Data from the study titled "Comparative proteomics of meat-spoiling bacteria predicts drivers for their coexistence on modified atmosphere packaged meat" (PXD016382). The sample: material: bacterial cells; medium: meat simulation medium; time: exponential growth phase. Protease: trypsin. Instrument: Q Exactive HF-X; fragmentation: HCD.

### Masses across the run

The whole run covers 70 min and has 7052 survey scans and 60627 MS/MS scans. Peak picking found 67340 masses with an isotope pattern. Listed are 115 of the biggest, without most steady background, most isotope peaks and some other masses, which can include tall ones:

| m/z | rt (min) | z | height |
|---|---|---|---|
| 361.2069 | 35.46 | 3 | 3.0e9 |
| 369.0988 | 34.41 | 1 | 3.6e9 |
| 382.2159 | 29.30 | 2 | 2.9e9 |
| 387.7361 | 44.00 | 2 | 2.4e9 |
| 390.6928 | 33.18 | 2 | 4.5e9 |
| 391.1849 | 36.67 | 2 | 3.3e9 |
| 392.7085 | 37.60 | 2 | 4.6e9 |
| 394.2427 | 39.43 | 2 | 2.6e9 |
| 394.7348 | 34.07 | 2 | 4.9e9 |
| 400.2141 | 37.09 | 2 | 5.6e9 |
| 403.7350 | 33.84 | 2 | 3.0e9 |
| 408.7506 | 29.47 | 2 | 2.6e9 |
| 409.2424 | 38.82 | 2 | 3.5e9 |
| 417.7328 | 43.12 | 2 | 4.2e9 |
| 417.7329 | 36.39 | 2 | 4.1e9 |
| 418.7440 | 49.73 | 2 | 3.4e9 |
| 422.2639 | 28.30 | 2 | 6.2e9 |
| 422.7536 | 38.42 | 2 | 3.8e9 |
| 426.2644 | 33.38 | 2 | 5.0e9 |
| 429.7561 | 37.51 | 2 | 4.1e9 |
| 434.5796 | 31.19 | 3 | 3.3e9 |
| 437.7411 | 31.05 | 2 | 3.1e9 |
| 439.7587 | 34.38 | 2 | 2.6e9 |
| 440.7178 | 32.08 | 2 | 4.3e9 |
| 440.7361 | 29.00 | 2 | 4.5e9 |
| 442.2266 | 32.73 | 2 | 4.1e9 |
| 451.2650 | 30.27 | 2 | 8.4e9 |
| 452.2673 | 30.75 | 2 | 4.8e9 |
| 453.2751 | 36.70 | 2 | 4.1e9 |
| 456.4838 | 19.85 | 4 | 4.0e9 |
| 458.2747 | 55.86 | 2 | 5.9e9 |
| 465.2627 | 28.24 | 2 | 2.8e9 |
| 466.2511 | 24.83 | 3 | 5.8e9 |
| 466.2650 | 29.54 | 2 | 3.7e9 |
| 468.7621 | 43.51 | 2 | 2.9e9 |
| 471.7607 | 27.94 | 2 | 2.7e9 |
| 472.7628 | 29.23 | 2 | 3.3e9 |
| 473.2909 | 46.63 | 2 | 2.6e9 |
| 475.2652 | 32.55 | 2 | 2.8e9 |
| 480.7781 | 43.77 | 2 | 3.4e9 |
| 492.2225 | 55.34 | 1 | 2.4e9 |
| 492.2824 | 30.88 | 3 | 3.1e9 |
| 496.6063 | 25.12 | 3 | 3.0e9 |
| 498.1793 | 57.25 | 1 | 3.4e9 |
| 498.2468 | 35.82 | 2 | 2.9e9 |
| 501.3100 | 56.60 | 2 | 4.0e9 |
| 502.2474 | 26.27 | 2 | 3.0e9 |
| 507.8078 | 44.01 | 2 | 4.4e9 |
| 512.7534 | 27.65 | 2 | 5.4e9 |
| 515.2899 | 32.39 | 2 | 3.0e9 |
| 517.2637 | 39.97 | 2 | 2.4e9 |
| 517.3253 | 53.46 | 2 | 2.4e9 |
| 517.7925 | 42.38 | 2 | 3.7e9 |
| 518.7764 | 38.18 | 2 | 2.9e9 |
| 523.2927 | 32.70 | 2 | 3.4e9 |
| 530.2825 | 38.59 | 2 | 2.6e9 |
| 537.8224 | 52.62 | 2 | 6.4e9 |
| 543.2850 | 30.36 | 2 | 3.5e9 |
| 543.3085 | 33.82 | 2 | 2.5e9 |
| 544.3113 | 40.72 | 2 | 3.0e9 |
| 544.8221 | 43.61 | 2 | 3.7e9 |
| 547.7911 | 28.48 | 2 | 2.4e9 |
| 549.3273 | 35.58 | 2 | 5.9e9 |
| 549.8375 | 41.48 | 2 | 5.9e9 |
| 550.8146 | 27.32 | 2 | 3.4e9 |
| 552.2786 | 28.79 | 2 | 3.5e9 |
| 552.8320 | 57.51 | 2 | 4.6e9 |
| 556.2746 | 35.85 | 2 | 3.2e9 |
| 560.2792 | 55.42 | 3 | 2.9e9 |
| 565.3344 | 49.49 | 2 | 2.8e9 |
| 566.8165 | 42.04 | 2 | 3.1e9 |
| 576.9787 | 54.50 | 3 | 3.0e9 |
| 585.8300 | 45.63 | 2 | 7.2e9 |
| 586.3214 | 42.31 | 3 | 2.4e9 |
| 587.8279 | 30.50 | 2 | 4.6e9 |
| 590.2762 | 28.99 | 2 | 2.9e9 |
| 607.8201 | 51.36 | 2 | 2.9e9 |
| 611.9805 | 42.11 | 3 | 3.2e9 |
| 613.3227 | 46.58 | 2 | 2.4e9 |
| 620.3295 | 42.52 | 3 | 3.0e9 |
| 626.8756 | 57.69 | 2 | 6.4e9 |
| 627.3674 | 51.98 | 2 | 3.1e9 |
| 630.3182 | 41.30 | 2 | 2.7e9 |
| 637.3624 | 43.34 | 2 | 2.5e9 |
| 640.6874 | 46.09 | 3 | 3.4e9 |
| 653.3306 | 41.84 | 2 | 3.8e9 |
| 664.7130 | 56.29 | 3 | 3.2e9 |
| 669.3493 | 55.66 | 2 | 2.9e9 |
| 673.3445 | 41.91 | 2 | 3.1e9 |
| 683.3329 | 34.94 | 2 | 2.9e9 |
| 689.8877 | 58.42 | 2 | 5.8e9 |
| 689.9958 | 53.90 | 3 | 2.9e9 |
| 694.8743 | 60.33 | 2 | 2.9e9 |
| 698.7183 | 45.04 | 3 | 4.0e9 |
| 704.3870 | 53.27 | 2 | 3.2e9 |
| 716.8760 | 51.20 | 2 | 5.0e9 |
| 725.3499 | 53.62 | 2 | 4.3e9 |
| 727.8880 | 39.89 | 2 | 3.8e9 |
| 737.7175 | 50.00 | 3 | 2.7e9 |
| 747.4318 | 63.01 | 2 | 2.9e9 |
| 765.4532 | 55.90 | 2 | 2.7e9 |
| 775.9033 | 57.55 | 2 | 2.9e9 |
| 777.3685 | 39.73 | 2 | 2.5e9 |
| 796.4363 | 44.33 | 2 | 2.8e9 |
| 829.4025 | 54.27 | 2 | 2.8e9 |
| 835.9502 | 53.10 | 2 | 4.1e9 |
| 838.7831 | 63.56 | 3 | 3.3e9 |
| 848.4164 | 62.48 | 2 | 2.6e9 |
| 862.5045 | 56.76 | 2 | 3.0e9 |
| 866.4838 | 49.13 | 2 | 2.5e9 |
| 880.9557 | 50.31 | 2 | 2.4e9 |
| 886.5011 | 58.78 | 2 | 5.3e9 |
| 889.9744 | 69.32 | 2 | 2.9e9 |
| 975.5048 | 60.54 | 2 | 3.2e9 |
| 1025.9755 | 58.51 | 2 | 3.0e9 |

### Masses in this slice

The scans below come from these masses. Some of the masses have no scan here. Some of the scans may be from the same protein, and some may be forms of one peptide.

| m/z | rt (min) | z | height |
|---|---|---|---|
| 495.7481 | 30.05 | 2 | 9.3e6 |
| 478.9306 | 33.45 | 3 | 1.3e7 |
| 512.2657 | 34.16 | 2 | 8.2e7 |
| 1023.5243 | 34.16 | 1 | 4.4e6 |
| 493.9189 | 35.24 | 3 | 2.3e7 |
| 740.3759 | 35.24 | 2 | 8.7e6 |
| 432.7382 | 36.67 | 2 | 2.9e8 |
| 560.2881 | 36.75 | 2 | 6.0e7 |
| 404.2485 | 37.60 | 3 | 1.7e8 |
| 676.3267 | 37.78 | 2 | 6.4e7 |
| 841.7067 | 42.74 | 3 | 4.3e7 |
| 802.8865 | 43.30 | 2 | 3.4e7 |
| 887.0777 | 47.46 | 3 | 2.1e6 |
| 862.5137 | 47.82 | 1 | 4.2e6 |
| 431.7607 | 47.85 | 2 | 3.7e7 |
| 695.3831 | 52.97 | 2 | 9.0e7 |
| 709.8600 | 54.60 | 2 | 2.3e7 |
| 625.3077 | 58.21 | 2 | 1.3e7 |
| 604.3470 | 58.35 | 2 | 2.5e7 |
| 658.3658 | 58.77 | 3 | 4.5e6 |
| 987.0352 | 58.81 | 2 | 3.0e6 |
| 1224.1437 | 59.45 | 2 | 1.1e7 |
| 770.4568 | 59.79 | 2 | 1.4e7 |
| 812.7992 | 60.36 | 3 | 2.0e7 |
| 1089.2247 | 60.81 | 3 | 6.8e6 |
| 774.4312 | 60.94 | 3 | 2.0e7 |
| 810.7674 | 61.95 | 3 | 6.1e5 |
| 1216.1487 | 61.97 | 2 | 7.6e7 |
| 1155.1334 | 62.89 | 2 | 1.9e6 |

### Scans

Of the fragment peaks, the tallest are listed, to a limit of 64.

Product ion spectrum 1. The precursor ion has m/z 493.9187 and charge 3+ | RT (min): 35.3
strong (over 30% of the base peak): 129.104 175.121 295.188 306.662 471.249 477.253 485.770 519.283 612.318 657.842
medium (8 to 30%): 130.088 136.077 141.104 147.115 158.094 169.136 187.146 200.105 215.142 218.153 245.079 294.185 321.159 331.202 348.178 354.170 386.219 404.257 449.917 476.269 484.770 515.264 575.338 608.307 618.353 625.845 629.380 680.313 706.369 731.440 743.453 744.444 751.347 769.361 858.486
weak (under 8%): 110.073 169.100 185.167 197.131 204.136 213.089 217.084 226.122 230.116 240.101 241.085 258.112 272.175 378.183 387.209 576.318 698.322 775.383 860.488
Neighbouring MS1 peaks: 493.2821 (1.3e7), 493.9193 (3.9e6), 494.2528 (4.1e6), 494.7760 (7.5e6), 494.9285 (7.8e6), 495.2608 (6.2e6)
Peaks accounted for: [(175.121, "y1 +R"), (272.175, "y2 +P"), (386.219, "y3 +N"), (515.264, "y4 +E"), (612.318, "y5 +P"), (306.662, "y5++"), (698.322, "b6"), (769.361, "b7 +A"), (158.094, "y1-NH3"), (680.313, "b6-H2O"), (751.347, "b7-H2O"), (136.077, "Imm-Y")]
Rank 1: KYFDGSAVPENPR (99%)

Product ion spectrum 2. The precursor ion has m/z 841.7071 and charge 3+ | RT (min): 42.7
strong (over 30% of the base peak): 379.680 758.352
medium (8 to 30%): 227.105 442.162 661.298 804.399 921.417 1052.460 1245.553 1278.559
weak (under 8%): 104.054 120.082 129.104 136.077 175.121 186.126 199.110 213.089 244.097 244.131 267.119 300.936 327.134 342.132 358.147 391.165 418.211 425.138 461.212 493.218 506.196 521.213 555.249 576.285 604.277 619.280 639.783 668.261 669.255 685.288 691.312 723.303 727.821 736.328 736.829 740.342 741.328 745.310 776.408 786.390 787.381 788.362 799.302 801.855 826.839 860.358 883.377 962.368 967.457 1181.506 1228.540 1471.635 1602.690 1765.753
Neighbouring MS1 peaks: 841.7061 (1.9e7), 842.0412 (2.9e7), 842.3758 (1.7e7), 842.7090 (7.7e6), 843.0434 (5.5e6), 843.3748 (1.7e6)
Peaks accounted for: [(175.121, "y1 +R"), (418.211, "y3 +NE"), (604.277, "y5 +GE"), (661.298, "y6 +G"), (758.352, "y7 +P"), (379.680, "y7++"), (921.417, "y8 +Y"), (461.212, "y8++"), (1052.460, "y9 +M"), (1181.506, "y10 +E"), (1278.559, "y11 +P"), (639.783, "y11++"), (860.358, "y15++"), (186.126, "b2 +GK"), (576.285, "b5 +DFQ"), (691.312, "b6 +D"), (804.399, "b7 +L"), (1245.553, "b11"), (736.328, "b13++ +PE"), (1602.690, "b14 +M"), (801.855, "b14++"), (1765.753, "b15 +Y"), (883.377, "b15++"), (740.342, "y7-H2O"), (741.328, "y7-NH3"), (745.310, "y13-H2O++"), (786.390, "b7-H2O"), (727.821, "b13-NH3++"), (776.408, "a7"), (199.110, "internal PE-CO"), (213.089, "internal PD"), (227.105, "internal PE"), (244.097, "internal QD"), (244.131, "internal KD"), (327.134, "internal PDN"), (342.132, "internal DPE"), (358.147, "internal PEM"), (391.165, "internal DFQ"), (442.162, "internal PDND"), (506.196, "internal DFQD"), (521.213, "internal PEMY"), (668.261, "internal PDNDPE"), (104.054, "Imm-M"), (120.082, "Imm-F"), (136.077, "Imm-Y"), (736.829, "b13++ iso1")]
Rank 1: GKDFQDLPDNDPEMYPGGENER (99%)

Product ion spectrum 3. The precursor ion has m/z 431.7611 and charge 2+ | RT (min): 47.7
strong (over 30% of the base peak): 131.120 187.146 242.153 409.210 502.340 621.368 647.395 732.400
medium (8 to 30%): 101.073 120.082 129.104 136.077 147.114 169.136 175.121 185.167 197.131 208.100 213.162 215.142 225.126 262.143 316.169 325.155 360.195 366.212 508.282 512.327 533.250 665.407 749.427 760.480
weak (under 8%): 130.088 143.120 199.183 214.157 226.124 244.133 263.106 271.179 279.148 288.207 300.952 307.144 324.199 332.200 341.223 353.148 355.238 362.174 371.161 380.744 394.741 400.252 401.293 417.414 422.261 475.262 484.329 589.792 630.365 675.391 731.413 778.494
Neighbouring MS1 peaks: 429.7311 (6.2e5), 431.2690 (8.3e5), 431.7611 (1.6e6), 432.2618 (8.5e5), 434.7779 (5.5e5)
Peaks accounted for: [(147.114, "y1 +K"), (262.143, "y2 +D"), (409.210, "y3 +F"), (508.282, "y4 +V"), (621.368, "y5 +L"), (749.427, "y6 +Q"), (242.153, "b2 +LQ"), (355.238, "b3 +L"), (129.104, "y1-H2O"), (130.088, "y1-NH3"), (244.133, "y2-H2O"), (731.413, "y6-H2O"), (732.400, "y6-NH3"), (366.212, "y6-H2O++"), (225.126, "b2-NH3"), (214.157, "a2"), (341.223, "internal QLV"), (362.174, "internal VFD"), (475.262, "internal LVFD"), (101.073, "Imm-Q"), (120.082, "Imm-F")]
Rank 1: LQLVFDK (99%)

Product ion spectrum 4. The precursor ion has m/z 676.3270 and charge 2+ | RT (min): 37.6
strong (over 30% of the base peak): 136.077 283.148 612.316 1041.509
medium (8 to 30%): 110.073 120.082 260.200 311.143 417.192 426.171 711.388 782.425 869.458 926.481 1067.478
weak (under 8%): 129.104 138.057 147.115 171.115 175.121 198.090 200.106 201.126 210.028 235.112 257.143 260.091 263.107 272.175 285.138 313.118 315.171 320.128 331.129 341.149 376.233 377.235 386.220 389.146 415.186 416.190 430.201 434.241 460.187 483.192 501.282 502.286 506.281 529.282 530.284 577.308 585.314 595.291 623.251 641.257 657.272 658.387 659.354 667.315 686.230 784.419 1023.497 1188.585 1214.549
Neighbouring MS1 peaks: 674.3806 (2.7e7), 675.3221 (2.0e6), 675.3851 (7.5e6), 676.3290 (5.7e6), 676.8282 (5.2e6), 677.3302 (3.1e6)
Relative to scan 1, this peptide measures about 128.09 Da lighter. Shared peaks include scan 1's y1, y2, y3 and y5.
Peaks accounted for: [(175.121, "y1 +R"), (272.175, "y2 +P"), (386.220, "y3 +N"), (612.316, "y5 +PE"), (711.388, "y6 +V"), (782.425, "y7 +A"), (869.458, "y8 +S"), (926.481, "y9 +G"), (1041.509, "y10 +D"), (1188.585, "y11 +F"), (311.143, "b2 +YF"), (426.171, "b3 +D"), (483.192, "b4 +G"), (595.291, "y5-NH3"), (1023.497, "y10-H2O"), (623.251, "b6-H2O"), (283.148, "a2"), (667.315, "p-H2O++"), (171.115, "internal AV"), (235.112, "internal FD-CO"), (260.091, "internal DGS"), (263.107, "internal FD"), (315.171, "internal GSAV"), (320.128, "internal FDG"), (331.129, "internal DGSA"), (341.149, "internal PEN"), (120.082, "Imm-F"), (136.077, "Imm-Y")]
Rank 1: YFDGSAVPENPR (99%)

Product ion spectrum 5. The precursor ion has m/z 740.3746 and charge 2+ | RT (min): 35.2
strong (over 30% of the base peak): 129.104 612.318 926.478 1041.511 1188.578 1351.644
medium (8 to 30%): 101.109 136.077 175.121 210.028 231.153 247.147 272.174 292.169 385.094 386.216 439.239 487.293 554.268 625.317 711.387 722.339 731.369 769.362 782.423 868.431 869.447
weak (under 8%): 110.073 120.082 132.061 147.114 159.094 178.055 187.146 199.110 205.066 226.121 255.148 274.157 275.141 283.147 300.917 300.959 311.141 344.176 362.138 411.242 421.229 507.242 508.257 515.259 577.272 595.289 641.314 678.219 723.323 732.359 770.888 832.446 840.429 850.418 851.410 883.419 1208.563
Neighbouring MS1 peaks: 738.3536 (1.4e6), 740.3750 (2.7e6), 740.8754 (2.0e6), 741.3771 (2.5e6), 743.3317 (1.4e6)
The same neutral mass as scan 1, in a different charge state and at about the same time. The peaks in common include scan 1's b7, y1, y2, y3, y4 and y5.
Peaks accounted for: [(175.121, "y1 +R"), (272.174, "y2 +P"), (386.216, "y3 +N"), (515.259, "y4 +E"), (612.318, "y5 +P"), (711.387, "y6 +V"), (782.423, "y7 +A"), (926.478, "y9 +GS"), (1041.511, "y10 +D"), (1188.578, "y11 +F"), (1351.644, "y12 +Y"), (292.169, "b2 +KY"), (439.239, "b3 +F"), (554.268, "b4 +D"), (769.362, "b7 +GSA"), (868.431, "b8 +V"), (1208.563, "b11 +PEN"), (255.148, "y2-NH3"), (595.289, "y5-NH3"), (274.157, "b2-H2O"), (275.141, "b2-NH3"), (421.229, "b3-H2O"), (850.418, "b8-H2O"), (851.410, "b8-NH3"), (101.109, "a1"), (411.242, "a3"), (840.429, "a8"), (731.369, "p-H2O++"), (283.147, "internal YF-CO"), (311.141, "internal YF"), (120.082, "Imm-F"), (136.077, "Imm-Y")]
Rank 1: KYFDGSAVPENPR (99%)

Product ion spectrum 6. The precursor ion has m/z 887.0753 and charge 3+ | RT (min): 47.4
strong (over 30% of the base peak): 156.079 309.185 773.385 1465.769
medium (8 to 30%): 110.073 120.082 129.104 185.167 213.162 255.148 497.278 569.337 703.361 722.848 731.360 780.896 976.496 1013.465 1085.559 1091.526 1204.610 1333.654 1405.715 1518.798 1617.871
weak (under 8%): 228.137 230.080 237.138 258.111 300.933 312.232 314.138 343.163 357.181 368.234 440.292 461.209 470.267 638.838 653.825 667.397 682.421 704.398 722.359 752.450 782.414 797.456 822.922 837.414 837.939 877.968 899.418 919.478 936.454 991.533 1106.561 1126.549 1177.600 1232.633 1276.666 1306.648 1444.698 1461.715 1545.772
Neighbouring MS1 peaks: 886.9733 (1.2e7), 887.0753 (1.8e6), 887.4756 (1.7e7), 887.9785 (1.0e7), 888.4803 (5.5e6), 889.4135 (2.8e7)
Peaks accounted for: [(899.418, "y8"), (1013.465, "y9 +N"), (1126.549, "y10 +I"), (129.104, "y1-H2O"), (120.082, "Imm-F")]
Rank 1: ATESMSDGFKYDSLINSESNTSFK selected as M+1 (60%); another sequence or form (40%)

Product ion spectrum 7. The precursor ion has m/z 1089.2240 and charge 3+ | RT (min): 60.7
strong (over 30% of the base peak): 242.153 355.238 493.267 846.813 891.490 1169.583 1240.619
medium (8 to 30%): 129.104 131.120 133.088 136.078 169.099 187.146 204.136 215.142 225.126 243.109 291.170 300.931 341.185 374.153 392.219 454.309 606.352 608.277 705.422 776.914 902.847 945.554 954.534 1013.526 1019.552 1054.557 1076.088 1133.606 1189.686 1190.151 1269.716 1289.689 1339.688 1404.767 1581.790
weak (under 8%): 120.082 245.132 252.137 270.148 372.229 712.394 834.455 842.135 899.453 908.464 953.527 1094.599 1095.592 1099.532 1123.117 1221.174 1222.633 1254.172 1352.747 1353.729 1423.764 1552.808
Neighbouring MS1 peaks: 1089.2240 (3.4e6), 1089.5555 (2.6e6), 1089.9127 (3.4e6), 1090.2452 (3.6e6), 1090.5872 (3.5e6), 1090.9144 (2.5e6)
Peaks accounted for: [(204.136, "y2 +GK"), (291.170, "y3 +S"), (392.219, "y4 +T"), (493.267, "y5 +T"), (606.352, "y6 +L"), (705.422, "y7 +V"), (891.490, "y9 +GE"), (1054.557, "y10 +Y"), (1169.583, "y11 +D"), (1240.619, "y12 +A"), (1339.688, "y13 +V"), (1581.790, "y16 +GGQ"), (242.153, "b2 +LQ"), (355.238, "b3 +L"), (454.309, "b4 +V"), (945.554, "b8"), (1189.686, "b10 +PF"), (1352.747, "b11 +Y"), (1423.764, "b12 +A"), (712.394, "b12++"), (1552.808, "b13 +E"), (776.914, "b13++"), (899.453, "b16++ +MGG"), (129.104, "y1-H2O"), (225.126, "b2-NH3"), (187.146, "internal LT-CO"), (215.142, "internal LT"), (243.109, "internal GGQ"), (245.132, "internal PF"), (374.153, "internal MGGQ"), (608.277, "internal PFYAE"), (120.082, "Imm-F"), (136.078, "Imm-Y")]
Rank 1: LQLVFDKTPFYAEMGGQVADYGEVLTTSGK selected as M+1 (99%)

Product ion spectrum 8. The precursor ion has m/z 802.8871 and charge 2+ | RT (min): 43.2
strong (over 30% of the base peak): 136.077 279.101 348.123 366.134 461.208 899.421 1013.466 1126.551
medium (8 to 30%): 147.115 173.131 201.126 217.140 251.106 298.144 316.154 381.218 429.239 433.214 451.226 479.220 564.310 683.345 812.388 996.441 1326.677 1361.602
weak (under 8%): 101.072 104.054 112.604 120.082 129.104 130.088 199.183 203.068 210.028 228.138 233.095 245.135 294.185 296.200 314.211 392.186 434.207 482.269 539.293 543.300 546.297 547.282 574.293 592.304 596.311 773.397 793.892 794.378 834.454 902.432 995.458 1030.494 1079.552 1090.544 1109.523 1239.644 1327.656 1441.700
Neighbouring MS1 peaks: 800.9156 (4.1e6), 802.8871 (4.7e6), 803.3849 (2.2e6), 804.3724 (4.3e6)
Peaks accounted for: [(147.115, "y1 +K"), (294.185, "y2 +F"), (381.218, "y3 +S"), (482.269, "y4 +T"), (596.311, "y5 +N"), (683.345, "y6 +S"), (812.388, "y7 +E"), (899.421, "y8 +S"), (1013.466, "y9 +N"), (1126.551, "y10 +I"), (1239.644, "y11 +L"), (1326.677, "y12 +S"), (1441.700, "y13 +D"), (279.101, "b2 +YD"), (366.134, "b3 +S"), (479.220, "b4 +L"), (592.304, "b5 +I"), (129.104, "y1-H2O"), (130.088, "y1-NH3"), (995.458, "y9-H2O"), (996.441, "y9-NH3"), (1109.523, "y10-NH3"), (348.123, "b3-H2O"), (461.208, "b4-H2O"), (574.293, "b5-H2O"), (251.106, "a2"), (451.226, "a4"), (564.310, "a5"), (794.378, "p-NH3++"), (173.131, "internal SL-CO"), (201.126, "internal SL"), (203.068, "internal DS"), (228.138, "internal IN"), (296.200, "internal SLI-H2O"), (298.144, "internal DSL-H2O"), (314.211, "internal SLI"), (316.154, "internal DSL"), (429.239, "internal DSLI"), (120.082, "Imm-F"), (136.077, "Imm-Y")]
Rank 1: YDSLINSESNTSFK (99%)
Looks chimeric with: MLSDEQESFGYATK (2+, m/z 803.37): b2 245.135, y5 539.293, y7 773.397, y8 902.432, y9 1030.494, y12 1361.602

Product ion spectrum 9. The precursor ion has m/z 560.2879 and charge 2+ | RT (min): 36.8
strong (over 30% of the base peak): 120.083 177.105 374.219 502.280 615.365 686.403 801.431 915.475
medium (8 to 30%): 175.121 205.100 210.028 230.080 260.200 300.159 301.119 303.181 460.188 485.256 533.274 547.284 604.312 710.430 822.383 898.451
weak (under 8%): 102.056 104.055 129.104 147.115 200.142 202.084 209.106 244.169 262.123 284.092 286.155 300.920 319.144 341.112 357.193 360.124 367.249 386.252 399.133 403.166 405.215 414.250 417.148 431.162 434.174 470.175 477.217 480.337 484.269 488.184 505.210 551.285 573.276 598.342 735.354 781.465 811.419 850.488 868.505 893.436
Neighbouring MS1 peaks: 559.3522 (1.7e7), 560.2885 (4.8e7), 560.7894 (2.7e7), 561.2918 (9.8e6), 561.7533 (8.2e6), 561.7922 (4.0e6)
Peaks accounted for: [(175.121, "y1 +R"), (303.181, "y2 +Q"), (374.219, "y3 +A"), (502.280, "y4 +Q"), (615.365, "y5 +L"), (686.403, "y6 +A"), (801.431, "y7 +D"), (915.475, "y8 +N"), (205.100, "b2 +GF"), (319.144, "b3 +N"), (434.174, "b4 +D"), (505.210, "b5 +A"), (286.155, "y2-NH3"), (357.193, "y3-NH3"), (484.269, "y4-H2O"), (485.256, "y4-NH3"), (598.342, "y5-NH3"), (898.451, "y8-NH3"), (417.148, "b4-NH3"), (488.184, "b5-NH3"), (177.105, "a2"), (477.217, "a5"), (551.285, "p-H2O++"), (202.084, "internal ND-CO"), (230.080, "internal ND"), (262.123, "internal FN"), (300.159, "internal DAL"), (301.119, "internal NDA"), (120.083, "Imm-F")]
Rank 1: GFNDALQAQR (99%)

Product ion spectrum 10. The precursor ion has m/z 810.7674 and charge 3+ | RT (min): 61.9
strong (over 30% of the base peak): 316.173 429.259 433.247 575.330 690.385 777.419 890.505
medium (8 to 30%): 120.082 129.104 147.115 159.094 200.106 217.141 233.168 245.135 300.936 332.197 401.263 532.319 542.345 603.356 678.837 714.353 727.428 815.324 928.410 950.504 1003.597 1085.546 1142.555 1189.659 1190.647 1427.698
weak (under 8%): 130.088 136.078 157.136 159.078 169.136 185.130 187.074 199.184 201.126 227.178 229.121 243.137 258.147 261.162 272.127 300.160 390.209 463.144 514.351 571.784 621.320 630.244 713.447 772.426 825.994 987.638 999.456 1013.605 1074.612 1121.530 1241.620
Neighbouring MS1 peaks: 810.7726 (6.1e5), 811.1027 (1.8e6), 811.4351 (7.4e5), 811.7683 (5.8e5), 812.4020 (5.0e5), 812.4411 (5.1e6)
Peaks accounted for: [(147.115, "y1 +K"), (332.197, "y3 +GQ"), (433.247, "y4 +T"), (532.319, "y5 +V"), (603.356, "y6 +A"), (690.385, "y7 +S"), (777.419, "y8 +S"), (890.505, "y9 +L"), (1003.597, "y10 +L"), (1189.659, "y12 +DA"), (245.135, "b2 +IM"), (316.173, "b3 +A"), (429.259, "b4 +I"), (542.345, "b5 +I"), (727.428, "b7 +GQ"), (1085.546, "b10 +DDQ"), (1142.555, "b11 +G"), (1427.698, "b14 +VDA"), (129.104, "y1-H2O"), (130.088, "y1-NH3"), (258.147, "y2-NH3"), (217.141, "a2"), (401.263, "a4"), (514.351, "a5"), (157.136, "internal AI-CO"), (159.078, "internal SA"), (185.130, "internal AI"), (187.074, "internal DA"), (199.184, "internal II-CO"), (201.126, "internal LS"), (227.178, "internal II"), (272.127, "internal GVD"), (300.160, "internal DAL")]
Rank 1: IMAIIGQDDQGVDALLSSAVTGQK (99%)

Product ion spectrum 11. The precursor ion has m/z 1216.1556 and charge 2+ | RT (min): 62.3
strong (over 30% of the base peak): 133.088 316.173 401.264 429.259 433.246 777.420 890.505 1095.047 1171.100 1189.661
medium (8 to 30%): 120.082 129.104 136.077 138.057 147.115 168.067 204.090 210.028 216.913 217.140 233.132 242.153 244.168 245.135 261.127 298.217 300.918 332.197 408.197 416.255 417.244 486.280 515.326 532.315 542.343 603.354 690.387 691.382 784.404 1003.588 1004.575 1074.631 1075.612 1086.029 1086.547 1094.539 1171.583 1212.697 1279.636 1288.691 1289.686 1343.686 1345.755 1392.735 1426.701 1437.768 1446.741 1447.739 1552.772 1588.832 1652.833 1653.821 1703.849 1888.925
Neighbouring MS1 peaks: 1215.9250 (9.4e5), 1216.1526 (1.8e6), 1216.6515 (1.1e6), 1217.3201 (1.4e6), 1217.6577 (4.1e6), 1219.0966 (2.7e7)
Peaks accounted for: [(147.115, "y1 +K"), (332.197, "y3 +GQ"), (433.246, "y4 +T"), (532.315, "y5 +V"), (603.354, "y6 +A"), (690.387, "y7 +S"), (777.420, "y8 +S"), (890.505, "y9 +L"), (1003.588, "y10 +L"), (1074.631, "y11 +A"), (1189.661, "y12 +D"), (1345.755, "y14 +GV"), (1588.832, "y16 +DQ"), (245.135, "b2 +IM"), (316.173, "b3 +A"), (429.259, "b4 +I"), (542.343, "b5 +I"), (129.104, "y1-H2O"), (217.140, "a2"), (401.264, "a4"), (298.217, "internal AII")]
Rank 1: IMAIIGQDDQGVDALLSSAVTGQK selected as M+1 (99%)

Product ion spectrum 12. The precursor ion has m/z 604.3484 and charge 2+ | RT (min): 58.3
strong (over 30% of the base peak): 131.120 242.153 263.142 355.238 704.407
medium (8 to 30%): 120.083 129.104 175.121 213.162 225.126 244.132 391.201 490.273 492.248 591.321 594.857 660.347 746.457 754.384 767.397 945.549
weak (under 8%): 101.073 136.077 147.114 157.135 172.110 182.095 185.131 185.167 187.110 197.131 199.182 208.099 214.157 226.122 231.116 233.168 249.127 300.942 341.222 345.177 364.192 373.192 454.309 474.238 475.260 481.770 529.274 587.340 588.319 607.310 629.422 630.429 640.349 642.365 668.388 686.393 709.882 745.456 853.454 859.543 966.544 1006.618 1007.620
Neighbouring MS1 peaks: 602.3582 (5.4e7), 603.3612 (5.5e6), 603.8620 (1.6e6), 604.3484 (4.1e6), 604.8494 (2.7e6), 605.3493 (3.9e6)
Compared with scan 3, the neutral mass is about 345.17 Da heavier. Recurring here: that scan's b2 and b3. Moved by the same mass: scan 3's y2 to 607.310 (y5 here), y3 to 754.384 (y6 here), y4 to 853.454 (y7 here), y5 to 966.544 (y8 here).
Peaks accounted for: [(263.142, "y2 +PF"), (364.192, "y3 +T"), (607.310, "y5 +DK"), (754.384, "y6 +F"), (853.454, "y7 +V"), (966.544, "y8 +L"), (242.153, "b2 +LQ"), (355.238, "b3 +L"), (454.309, "b4 +V"), (945.549, "b8"), (475.260, "y4-NH3"), (225.126, "b2-NH3"), (214.157, "a2"), (185.167, "internal LV-CO"), (213.162, "internal LV"), (244.132, "internal DK"), (341.222, "internal QLV"), (391.201, "internal FDK"), (490.273, "internal VFDK"), (492.248, "internal FDKT"), (101.073, "Imm-Q"), (120.083, "Imm-F")]
Rank 1: LQLVFDKTPF (99%)

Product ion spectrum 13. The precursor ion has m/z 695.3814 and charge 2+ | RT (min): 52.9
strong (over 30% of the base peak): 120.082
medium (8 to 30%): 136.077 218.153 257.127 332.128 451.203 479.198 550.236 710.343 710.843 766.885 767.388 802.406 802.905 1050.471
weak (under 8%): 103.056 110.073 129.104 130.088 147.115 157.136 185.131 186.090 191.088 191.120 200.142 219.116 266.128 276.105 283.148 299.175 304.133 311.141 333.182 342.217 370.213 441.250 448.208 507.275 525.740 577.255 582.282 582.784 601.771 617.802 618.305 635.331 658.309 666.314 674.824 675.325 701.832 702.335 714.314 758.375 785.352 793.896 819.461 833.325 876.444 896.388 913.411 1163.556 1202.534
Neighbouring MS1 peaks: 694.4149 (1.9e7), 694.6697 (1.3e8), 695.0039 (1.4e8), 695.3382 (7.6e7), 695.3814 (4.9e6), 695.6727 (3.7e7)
Peaks accounted for: [(147.115, "y1 +K"), (276.105, "b3 +SMG"), (702.335, "b7"), (129.104, "y1-H2O"), (130.088, "y1-NH3"), (191.088, "a2")]
Rank 1: SMGIQNAVLTDLK (55%); another sequence or form (45%)

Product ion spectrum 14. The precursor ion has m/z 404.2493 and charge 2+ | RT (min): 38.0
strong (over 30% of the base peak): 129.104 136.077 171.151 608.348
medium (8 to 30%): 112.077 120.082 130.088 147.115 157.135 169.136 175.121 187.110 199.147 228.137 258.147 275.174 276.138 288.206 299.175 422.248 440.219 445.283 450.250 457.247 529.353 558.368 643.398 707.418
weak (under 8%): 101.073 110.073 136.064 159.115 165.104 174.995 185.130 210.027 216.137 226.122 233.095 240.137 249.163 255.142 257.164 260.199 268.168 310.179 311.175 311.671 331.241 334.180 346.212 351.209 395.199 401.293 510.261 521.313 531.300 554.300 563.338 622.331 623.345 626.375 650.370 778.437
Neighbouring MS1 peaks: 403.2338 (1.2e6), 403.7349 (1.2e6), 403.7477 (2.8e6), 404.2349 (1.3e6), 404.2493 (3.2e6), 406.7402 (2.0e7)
Peaks accounted for: [(147.115, "y1 +K"), (275.174, "y2 +Q"), (422.248, "y3 +F"), (521.313, "y4 +V"), (608.348, "y5 +S"), (707.418, "y6 +V"), (199.147, "b2 +VV"), (129.104, "y1-H2O"), (130.088, "y1-NH3"), (257.164, "y2-H2O"), (258.147, "y2-NH3"), (268.168, "b3-H2O"), (171.151, "a2"), (334.180, "internal SVF"), (101.073, "Imm-Q"), (120.082, "Imm-F")]
Rank 1: VVSVFQK selected as M+1 (99%)

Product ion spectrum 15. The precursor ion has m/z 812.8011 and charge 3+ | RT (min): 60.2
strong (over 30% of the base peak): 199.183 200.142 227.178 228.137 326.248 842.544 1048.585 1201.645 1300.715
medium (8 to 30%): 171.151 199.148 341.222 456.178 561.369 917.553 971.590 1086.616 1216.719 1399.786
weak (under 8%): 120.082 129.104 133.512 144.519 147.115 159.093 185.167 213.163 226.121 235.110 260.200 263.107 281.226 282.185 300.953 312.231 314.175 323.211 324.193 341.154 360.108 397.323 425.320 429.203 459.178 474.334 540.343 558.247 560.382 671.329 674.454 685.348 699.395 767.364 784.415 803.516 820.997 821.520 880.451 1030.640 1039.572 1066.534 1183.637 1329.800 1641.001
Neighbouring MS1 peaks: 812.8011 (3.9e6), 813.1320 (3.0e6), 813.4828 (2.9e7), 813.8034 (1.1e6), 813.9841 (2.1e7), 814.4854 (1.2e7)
Peaks accounted for: [(147.115, "y1 +K"), (560.382, "y5"), (803.516, "y8 +SGV"), (917.553, "y9 +N"), (1030.640, "y10 +I"), (1216.719, "y11 +W"), (1329.800, "y12 +L"), (1641.001, "y15 +PTL"), (820.997, "y15++"), (1048.585, "y19++"), (699.395, "y19+++"), (228.137, "b2 +NL"), (341.222, "b3 +I"), (129.104, "y1-H2O"), (1039.572, "y19-H2O++"), (323.211, "b3-H2O"), (324.193, "b3-NH3"), (200.142, "a2"), (456.178, "internal PQDD"), (159.093, "Imm-W")]
Rank 1: NLIPQDDPTLLWINSGVATLKK (90%)
Looks chimeric with: ILVVDDEPAISTLLK (2+, m/z 813.48): b2 227.178, y2 260.200, b3 326.248, b4 425.320, y4 474.334, b5 540.343, y5 561.369, y6 674.454, b7 784.415, y8 842.544, y9 971.590, y10 1086.616, y11 1201.645, y12 1300.715, y13 1399.786

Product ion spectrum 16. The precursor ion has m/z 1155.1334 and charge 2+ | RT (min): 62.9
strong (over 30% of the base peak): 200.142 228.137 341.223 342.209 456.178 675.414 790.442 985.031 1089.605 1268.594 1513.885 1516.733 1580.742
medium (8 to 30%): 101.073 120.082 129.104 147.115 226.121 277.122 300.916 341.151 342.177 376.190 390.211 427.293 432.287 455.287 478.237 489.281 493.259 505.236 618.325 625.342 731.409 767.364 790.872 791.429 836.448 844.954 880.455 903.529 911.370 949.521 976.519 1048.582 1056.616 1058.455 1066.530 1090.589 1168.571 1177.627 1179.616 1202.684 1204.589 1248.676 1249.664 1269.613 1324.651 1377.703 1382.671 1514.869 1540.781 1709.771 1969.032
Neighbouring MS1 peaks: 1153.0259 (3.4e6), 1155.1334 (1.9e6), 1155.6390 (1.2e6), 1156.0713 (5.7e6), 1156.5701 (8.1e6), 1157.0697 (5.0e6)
Relative to scan 15, this peptide measures about 127.13 Da lighter. Shared peaks include scan 15's b2, b3 and y1. Shifted by that mass: scan 15's y9 to 790.442 (y8 here), y10 to 903.529 (y9 here), y11 to 1089.605 (y10 here), y12 to 1202.684 (y11 here), y15 to 1513.885 (y14 here).
Peaks accounted for: [(147.115, "y1 +K"), (432.287, "y4 +ATL"), (675.414, "y7 +SGV"), (790.442, "y8 +N[Deamidated]"), (903.529, "y9 +I"), (1089.605, "y10 +W"), (1202.684, "y11 +L"), (1513.885, "y14 +PTL"), (985.031, "y18++"), (228.137, "b2 +NL"), (341.223, "b3 +I"), (129.104, "y1-H2O"), (976.519, "y18-NH3++"), (200.142, "a2"), (341.151, "internal PQD"), (456.178, "internal PQDD"), (101.073, "Imm-Q")]
Rank 1: NLIPQDDPTLLWIN[Deamidated]SGVATLK (99%)

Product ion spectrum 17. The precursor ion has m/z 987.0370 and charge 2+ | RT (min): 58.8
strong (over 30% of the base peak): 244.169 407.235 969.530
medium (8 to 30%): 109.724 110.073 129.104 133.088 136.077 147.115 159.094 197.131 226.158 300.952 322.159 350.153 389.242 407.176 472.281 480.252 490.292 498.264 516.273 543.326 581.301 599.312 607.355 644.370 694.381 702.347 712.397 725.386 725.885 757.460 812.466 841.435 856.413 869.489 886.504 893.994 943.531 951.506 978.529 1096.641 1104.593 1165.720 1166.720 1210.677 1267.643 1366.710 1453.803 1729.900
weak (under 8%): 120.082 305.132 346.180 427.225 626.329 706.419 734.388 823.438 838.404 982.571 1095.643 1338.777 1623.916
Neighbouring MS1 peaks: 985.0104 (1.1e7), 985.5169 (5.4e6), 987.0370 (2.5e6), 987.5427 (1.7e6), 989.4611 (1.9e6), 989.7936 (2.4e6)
Peaks accounted for: [(147.115, "y1 +K"), (244.169, "y2 +P"), (407.235, "y3 +Y"), (607.355, "y5 +TV"), (706.419, "y6 +V"), (869.489, "y7 +Y"), (982.571, "y8 +L"), (1095.643, "y9 +L"), (1210.677, "y10 +D"), (1338.777, "y11 +K"), (1453.803, "y12 +D"), (1623.916, "y14 +GL"), (812.466, "y14++"), (893.994, "y15++ +Y"), (350.153, "b2 +WY"), (407.176, "b3 +G"), (1104.593, "b9"), (1267.643, "b10 +Y"), (1366.710, "b11 +V"), (734.388, "b12++ +T"), (1729.900, "b14 +VY"), (129.104, "y1-H2O"), (226.158, "y2-H2O"), (725.386, "b12-H2O++"), (725.885, "b12-NH3++"), (322.159, "a2"), (978.529, "p-NH3++"), (136.077, "Imm-Y"), (159.094, "Imm-W")]
Rank 1: WYGLDKDLLYVTVYPK (99%)

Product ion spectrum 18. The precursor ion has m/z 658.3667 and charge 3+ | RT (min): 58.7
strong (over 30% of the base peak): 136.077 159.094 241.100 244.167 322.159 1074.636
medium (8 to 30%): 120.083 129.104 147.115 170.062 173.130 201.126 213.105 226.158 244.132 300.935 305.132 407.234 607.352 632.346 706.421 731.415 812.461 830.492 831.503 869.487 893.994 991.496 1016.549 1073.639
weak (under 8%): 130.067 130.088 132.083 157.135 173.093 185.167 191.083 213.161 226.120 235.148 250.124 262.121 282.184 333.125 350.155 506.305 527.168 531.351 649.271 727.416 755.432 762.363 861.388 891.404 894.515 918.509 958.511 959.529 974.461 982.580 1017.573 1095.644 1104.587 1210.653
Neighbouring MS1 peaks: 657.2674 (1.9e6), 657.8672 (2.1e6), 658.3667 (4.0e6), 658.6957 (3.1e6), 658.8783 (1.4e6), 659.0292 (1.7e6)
The same neutral mass as scan 17, in a different charge state and at about the same time. Shared peaks include that scan's y3, y5, y6, y7, y8, y9, y14++ and y15++.
Peaks accounted for: [(147.115, "y1 +K"), (244.167, "y2 +P"), (407.234, "y3 +Y"), (506.305, "y4 +V"), (607.352, "y5 +T"), (706.421, "y6 +V"), (869.487, "y7 +Y"), (982.580, "y8 +L"), (1095.644, "y9 +L"), (727.416, "y12++ +DKD"), (812.461, "y14++ +GL"), (893.994, "y15++ +Y"), (350.155, "b2 +WY"), (991.496, "b8"), (1104.587, "b9 +L"), (129.104, "y1-H2O"), (130.088, "y1-NH3"), (226.158, "y2-H2O"), (861.388, "b7-NH3"), (974.461, "b8-NH3"), (322.159, "a2"), (173.130, "internal VT-CO"), (201.126, "internal VT"), (244.132, "internal DK"), (136.077, "Imm-Y"), (159.094, "Imm-W")]
Rank 1: WYGLDKDLLYVTVYPK (90%)

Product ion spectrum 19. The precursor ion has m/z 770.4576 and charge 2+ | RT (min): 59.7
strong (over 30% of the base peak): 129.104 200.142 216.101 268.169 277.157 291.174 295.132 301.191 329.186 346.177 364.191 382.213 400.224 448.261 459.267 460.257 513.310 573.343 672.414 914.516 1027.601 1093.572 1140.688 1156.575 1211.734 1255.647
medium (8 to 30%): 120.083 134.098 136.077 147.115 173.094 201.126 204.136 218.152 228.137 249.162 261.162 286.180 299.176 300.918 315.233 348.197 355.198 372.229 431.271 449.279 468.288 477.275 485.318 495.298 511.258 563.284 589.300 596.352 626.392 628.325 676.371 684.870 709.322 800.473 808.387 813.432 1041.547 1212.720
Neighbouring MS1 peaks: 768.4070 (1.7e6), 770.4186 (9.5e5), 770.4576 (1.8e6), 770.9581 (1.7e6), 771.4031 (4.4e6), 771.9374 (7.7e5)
Peaks accounted for: [(147.115, "y1 +K"), (218.152, "y2 +A"), (460.257, "y4 +NQ"), (573.343, "y5 +I"), (672.414, "y6 +V"), (800.473, "y7 +Q"), (914.516, "y8 +N"), (1027.601, "y9 +L"), (1140.688, "y10 +L"), (1211.734, "y11 +A"), (216.101, "b3 +TGG"), (329.186, "b4 +L"), (400.224, "b5 +A"), (513.310, "b6 +L"), (626.392, "b7 +L"), (129.104, "y1-H2O"), (200.142, "y2-H2O"), (201.126, "y2-NH3"), (382.213, "b5-H2O"), (495.298, "b6-H2O"), (301.191, "a4"), (372.229, "a5"), (485.318, "a6"), (228.137, "internal GGL"), (299.176, "internal GGLA")]
Rank 1: TGGLALLNQVINQAK (99%)

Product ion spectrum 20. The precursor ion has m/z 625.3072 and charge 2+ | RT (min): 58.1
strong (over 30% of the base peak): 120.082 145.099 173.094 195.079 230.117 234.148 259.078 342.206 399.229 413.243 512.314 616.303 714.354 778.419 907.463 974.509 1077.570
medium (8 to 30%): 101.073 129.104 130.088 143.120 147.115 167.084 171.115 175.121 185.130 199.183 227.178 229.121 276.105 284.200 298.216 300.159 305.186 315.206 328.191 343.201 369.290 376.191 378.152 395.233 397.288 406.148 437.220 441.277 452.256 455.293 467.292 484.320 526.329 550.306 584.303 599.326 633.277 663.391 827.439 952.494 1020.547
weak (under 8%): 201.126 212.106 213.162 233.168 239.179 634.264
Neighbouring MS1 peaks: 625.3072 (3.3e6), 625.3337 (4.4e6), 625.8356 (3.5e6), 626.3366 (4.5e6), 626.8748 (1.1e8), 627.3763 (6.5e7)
Peaks accounted for: [(147.115, "y1 +K"), (234.148, "y2 +S"), (305.186, "y3 +A"), (452.256, "y4 +F"), (599.326, "y5 +F"), (714.354, "y6 +D"), (827.439, "y7 +L"), (974.509, "y8 +F"), (276.105, "b2 +QM[Oxidation]"), (129.104, "y1-H2O"), (130.088, "y1-NH3"), (212.106, "b2-CH4SO"), (259.078, "b2-NH3"), (406.148, "b3-NH3"), (633.277, "b5-H2O"), (634.264, "b5-NH3"), (101.073, "a1"), (616.303, "p-H2O++"), (376.191, "internal FLD"), (120.082, "Imm-F")]
Rank 1: QM[Oxidation]FLDFFASK (99%)
Looks chimeric with: TAGLEDIIFDR (2+, m/z 625.33): b2 173.094, y1 175.121, b3 230.117, b4 343.201, y3 437.220, y4 550.306, y5 663.391, y6 778.419, y7 907.463, y8 1020.547, y9 1077.570

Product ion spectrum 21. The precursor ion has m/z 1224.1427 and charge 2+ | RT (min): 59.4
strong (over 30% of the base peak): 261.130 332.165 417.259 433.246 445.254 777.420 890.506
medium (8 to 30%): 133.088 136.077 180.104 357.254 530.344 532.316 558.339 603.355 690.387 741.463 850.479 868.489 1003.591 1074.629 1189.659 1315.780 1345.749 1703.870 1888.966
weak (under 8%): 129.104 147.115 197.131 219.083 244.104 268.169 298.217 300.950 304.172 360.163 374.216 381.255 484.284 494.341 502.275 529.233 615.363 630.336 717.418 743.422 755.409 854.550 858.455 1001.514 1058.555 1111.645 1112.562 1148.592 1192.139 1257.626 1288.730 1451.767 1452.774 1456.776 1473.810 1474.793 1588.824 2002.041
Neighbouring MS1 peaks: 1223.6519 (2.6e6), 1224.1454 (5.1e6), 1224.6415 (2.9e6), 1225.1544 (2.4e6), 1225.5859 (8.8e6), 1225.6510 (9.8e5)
Peaks accounted for: [(147.115, "y1 +K"), (433.246, "y4 +TGQ"), (532.316, "y5 +V"), (603.355, "y6 +A"), (690.387, "y7 +S"), (777.420, "y8 +S"), (890.506, "y9 +L"), (1003.591, "y10 +L"), (1074.629, "y11 +A"), (1189.659, "y12 +D"), (1288.730, "y13 +V"), (1345.749, "y14 +G"), (1473.810, "y15 +Q"), (1703.870, "y17 +DD"), (1888.966, "y19 +GQ"), (2002.041, "y20 +I"), (1001.514, "y20++"), (261.130, "b2 +IM[Oxidation]"), (332.165, "b3 +A"), (445.254, "b4 +I"), (558.339, "b5 +I"), (615.363, "b6 +G"), (743.422, "b7 +Q"), (858.455, "b8 +D"), (1257.626, "b12"), (129.104, "y1-H2O"), (1456.776, "y15-NH3"), (197.131, "b2-CH4SO"), (268.169, "b3-CH4SO"), (381.255, "b4-CH4SO"), (494.341, "b5-CH4SO"), (304.172, "a3"), (417.259, "a4"), (530.344, "a5"), (219.083, "internal M[Oxidation]A"), (298.217, "internal AII")]
Rank 1: IM[Oxidation]AIIGQDDQGVDALLSSAVTGQK selected as M+1 (99%)

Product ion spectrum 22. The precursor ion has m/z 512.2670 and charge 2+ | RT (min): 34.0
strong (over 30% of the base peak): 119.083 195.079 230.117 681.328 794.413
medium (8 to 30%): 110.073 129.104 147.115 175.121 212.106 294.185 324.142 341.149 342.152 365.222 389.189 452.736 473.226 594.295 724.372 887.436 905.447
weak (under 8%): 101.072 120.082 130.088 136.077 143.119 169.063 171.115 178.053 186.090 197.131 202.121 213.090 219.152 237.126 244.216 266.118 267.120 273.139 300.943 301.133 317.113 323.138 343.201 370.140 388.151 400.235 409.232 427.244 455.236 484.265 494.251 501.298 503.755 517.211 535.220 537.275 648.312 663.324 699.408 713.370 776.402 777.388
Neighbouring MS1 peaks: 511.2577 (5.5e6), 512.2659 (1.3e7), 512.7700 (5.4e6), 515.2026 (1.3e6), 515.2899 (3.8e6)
Peaks accounted for: [(147.115, "y1 +K"), (294.185, "y2 +F"), (365.222, "y3 +A"), (537.275, "y5 +GD"), (594.295, "y6 +G"), (681.328, "y7 +S"), (794.413, "y8 +L"), (230.117, "b2 +TQ"), (343.201, "b3 +L"), (129.104, "y1-H2O"), (130.088, "y1-NH3"), (663.324, "y7-H2O"), (776.402, "y8-H2O"), (777.388, "y8-NH3"), (905.447, "y9-NH3"), (452.736, "y9-H2O++"), (212.106, "b2-H2O"), (213.090, "b2-NH3"), (202.121, "a2"), (503.755, "p-NH3++"), (317.113, "internal SGGD"), (101.072, "Imm-Q"), (120.082, "Imm-F")]
Rank 1: TQLSGGDAFK (99%)

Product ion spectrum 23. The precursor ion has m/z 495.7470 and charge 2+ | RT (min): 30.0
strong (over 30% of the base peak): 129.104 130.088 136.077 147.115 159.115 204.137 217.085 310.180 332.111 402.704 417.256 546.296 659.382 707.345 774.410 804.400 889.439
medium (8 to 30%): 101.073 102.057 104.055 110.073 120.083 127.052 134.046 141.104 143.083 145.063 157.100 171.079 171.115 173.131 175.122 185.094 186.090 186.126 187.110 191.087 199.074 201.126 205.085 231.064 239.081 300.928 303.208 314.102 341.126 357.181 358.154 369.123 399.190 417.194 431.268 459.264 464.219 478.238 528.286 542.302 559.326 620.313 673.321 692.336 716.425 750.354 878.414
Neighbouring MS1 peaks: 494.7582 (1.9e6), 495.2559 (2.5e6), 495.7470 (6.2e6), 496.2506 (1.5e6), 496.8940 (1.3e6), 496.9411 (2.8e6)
Peaks accounted for: [(147.115, "y1 +K"), (204.137, "y2 +G"), (303.208, "y3 +V"), (417.256, "y4 +N"), (546.296, "y5 +E"), (659.382, "y6 +I"), (774.410, "y7 +D"), (889.439, "y8 +N[Deamidated]"), (217.085, "b2 +TN[Deamidated]"), (332.111, "b3 +D"), (129.104, "y1-H2O"), (130.088, "y1-NH3"), (186.126, "y2-H2O"), (187.110, "y2-NH3"), (528.286, "y5-H2O"), (199.074, "b2-H2O"), (314.102, "b3-H2O"), (357.181, "internal IEN"), (102.057, "Imm-E")]
Rank 1: TN[Deamidated]DIENVGK (99%)

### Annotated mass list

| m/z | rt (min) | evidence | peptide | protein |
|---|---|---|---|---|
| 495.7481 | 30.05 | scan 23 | TN[Deamidated]DIENVGK | alaS |
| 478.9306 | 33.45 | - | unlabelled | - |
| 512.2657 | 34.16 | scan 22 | TQLSGGDAFK | alaS |
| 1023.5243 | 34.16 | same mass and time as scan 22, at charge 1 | TQLSGGDAFK | alaS |
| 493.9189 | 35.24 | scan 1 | KYFDGSAVPENPR | alaS |
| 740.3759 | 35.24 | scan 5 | KYFDGSAVPENPR | alaS |
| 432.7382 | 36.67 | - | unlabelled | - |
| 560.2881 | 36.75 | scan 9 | GFNDALQAQR | alaS |
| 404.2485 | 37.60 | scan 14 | VVSVFQK selected as M+1 | alaS |
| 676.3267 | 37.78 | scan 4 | YFDGSAVPENPR | alaS |
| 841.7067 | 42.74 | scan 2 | GKDFQDLPDNDPEMYPGGENER | alaS |
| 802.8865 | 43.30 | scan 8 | YDSLINSESNTSFK | alaS |
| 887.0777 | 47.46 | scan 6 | ATESMSDGFKYDSLINSESNTSFK selected as M+1 (uncertain) | alaS, if the peptide is right |
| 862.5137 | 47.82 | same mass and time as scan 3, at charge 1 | LQLVFDK | alaS |
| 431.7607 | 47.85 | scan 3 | LQLVFDK | alaS |
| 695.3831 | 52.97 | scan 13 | SMGIQNAVLTDLK (uncertain) | alaS, if the peptide is right |
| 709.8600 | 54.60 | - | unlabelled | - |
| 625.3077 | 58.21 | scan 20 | QM[Oxidation]FLDFFASK | alaS |
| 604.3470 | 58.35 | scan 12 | LQLVFDKTPF | alaS |
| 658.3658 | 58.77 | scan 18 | WYGLDKDLLYVTVYPK | alaS |
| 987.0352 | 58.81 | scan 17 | WYGLDKDLLYVTVYPK | alaS |
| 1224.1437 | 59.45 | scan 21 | IM[Oxidation]AIIGQDDQGVDALLSSAVTGQK selected as M+1 | alaS |
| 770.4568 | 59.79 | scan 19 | TGGLALLNQVINQAK | alaS |
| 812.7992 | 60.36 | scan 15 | NLIPQDDPTLLWINSGVATLKK | alaS |
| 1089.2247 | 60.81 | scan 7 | LQLVFDKTPFYAEMGGQVADYGEVLTTSGK selected as M+1 | alaS |
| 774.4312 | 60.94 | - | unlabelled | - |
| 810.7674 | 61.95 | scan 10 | IMAIIGQDDQGVDALLSSAVTGQK | alaS |
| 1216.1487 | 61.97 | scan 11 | IMAIIGQDDQGVDALLSSAVTGQK selected as M+1 | alaS |
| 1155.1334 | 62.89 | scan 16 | NLIPQDDPTLLWIN[Deamidated]SGVATLK | alaS |

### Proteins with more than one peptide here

- Scans 1, 2, 3, 4, 5, 7, 8, 9, 10, 11, 12, 14, 15, 16, 17, 18, 19, 20, 21, 22 and 23: 17 peptides of Alanine--tRNA ligase (alaS, A0AB35G0M1). These scans cover residues 11-20, 29-62, 72-80, 117-132, 177-198, 239-245, 271-284, 374-388, 393-402, 429-438 and 480-533 of its 893 residues. Scans 6 and 13 may belong here too.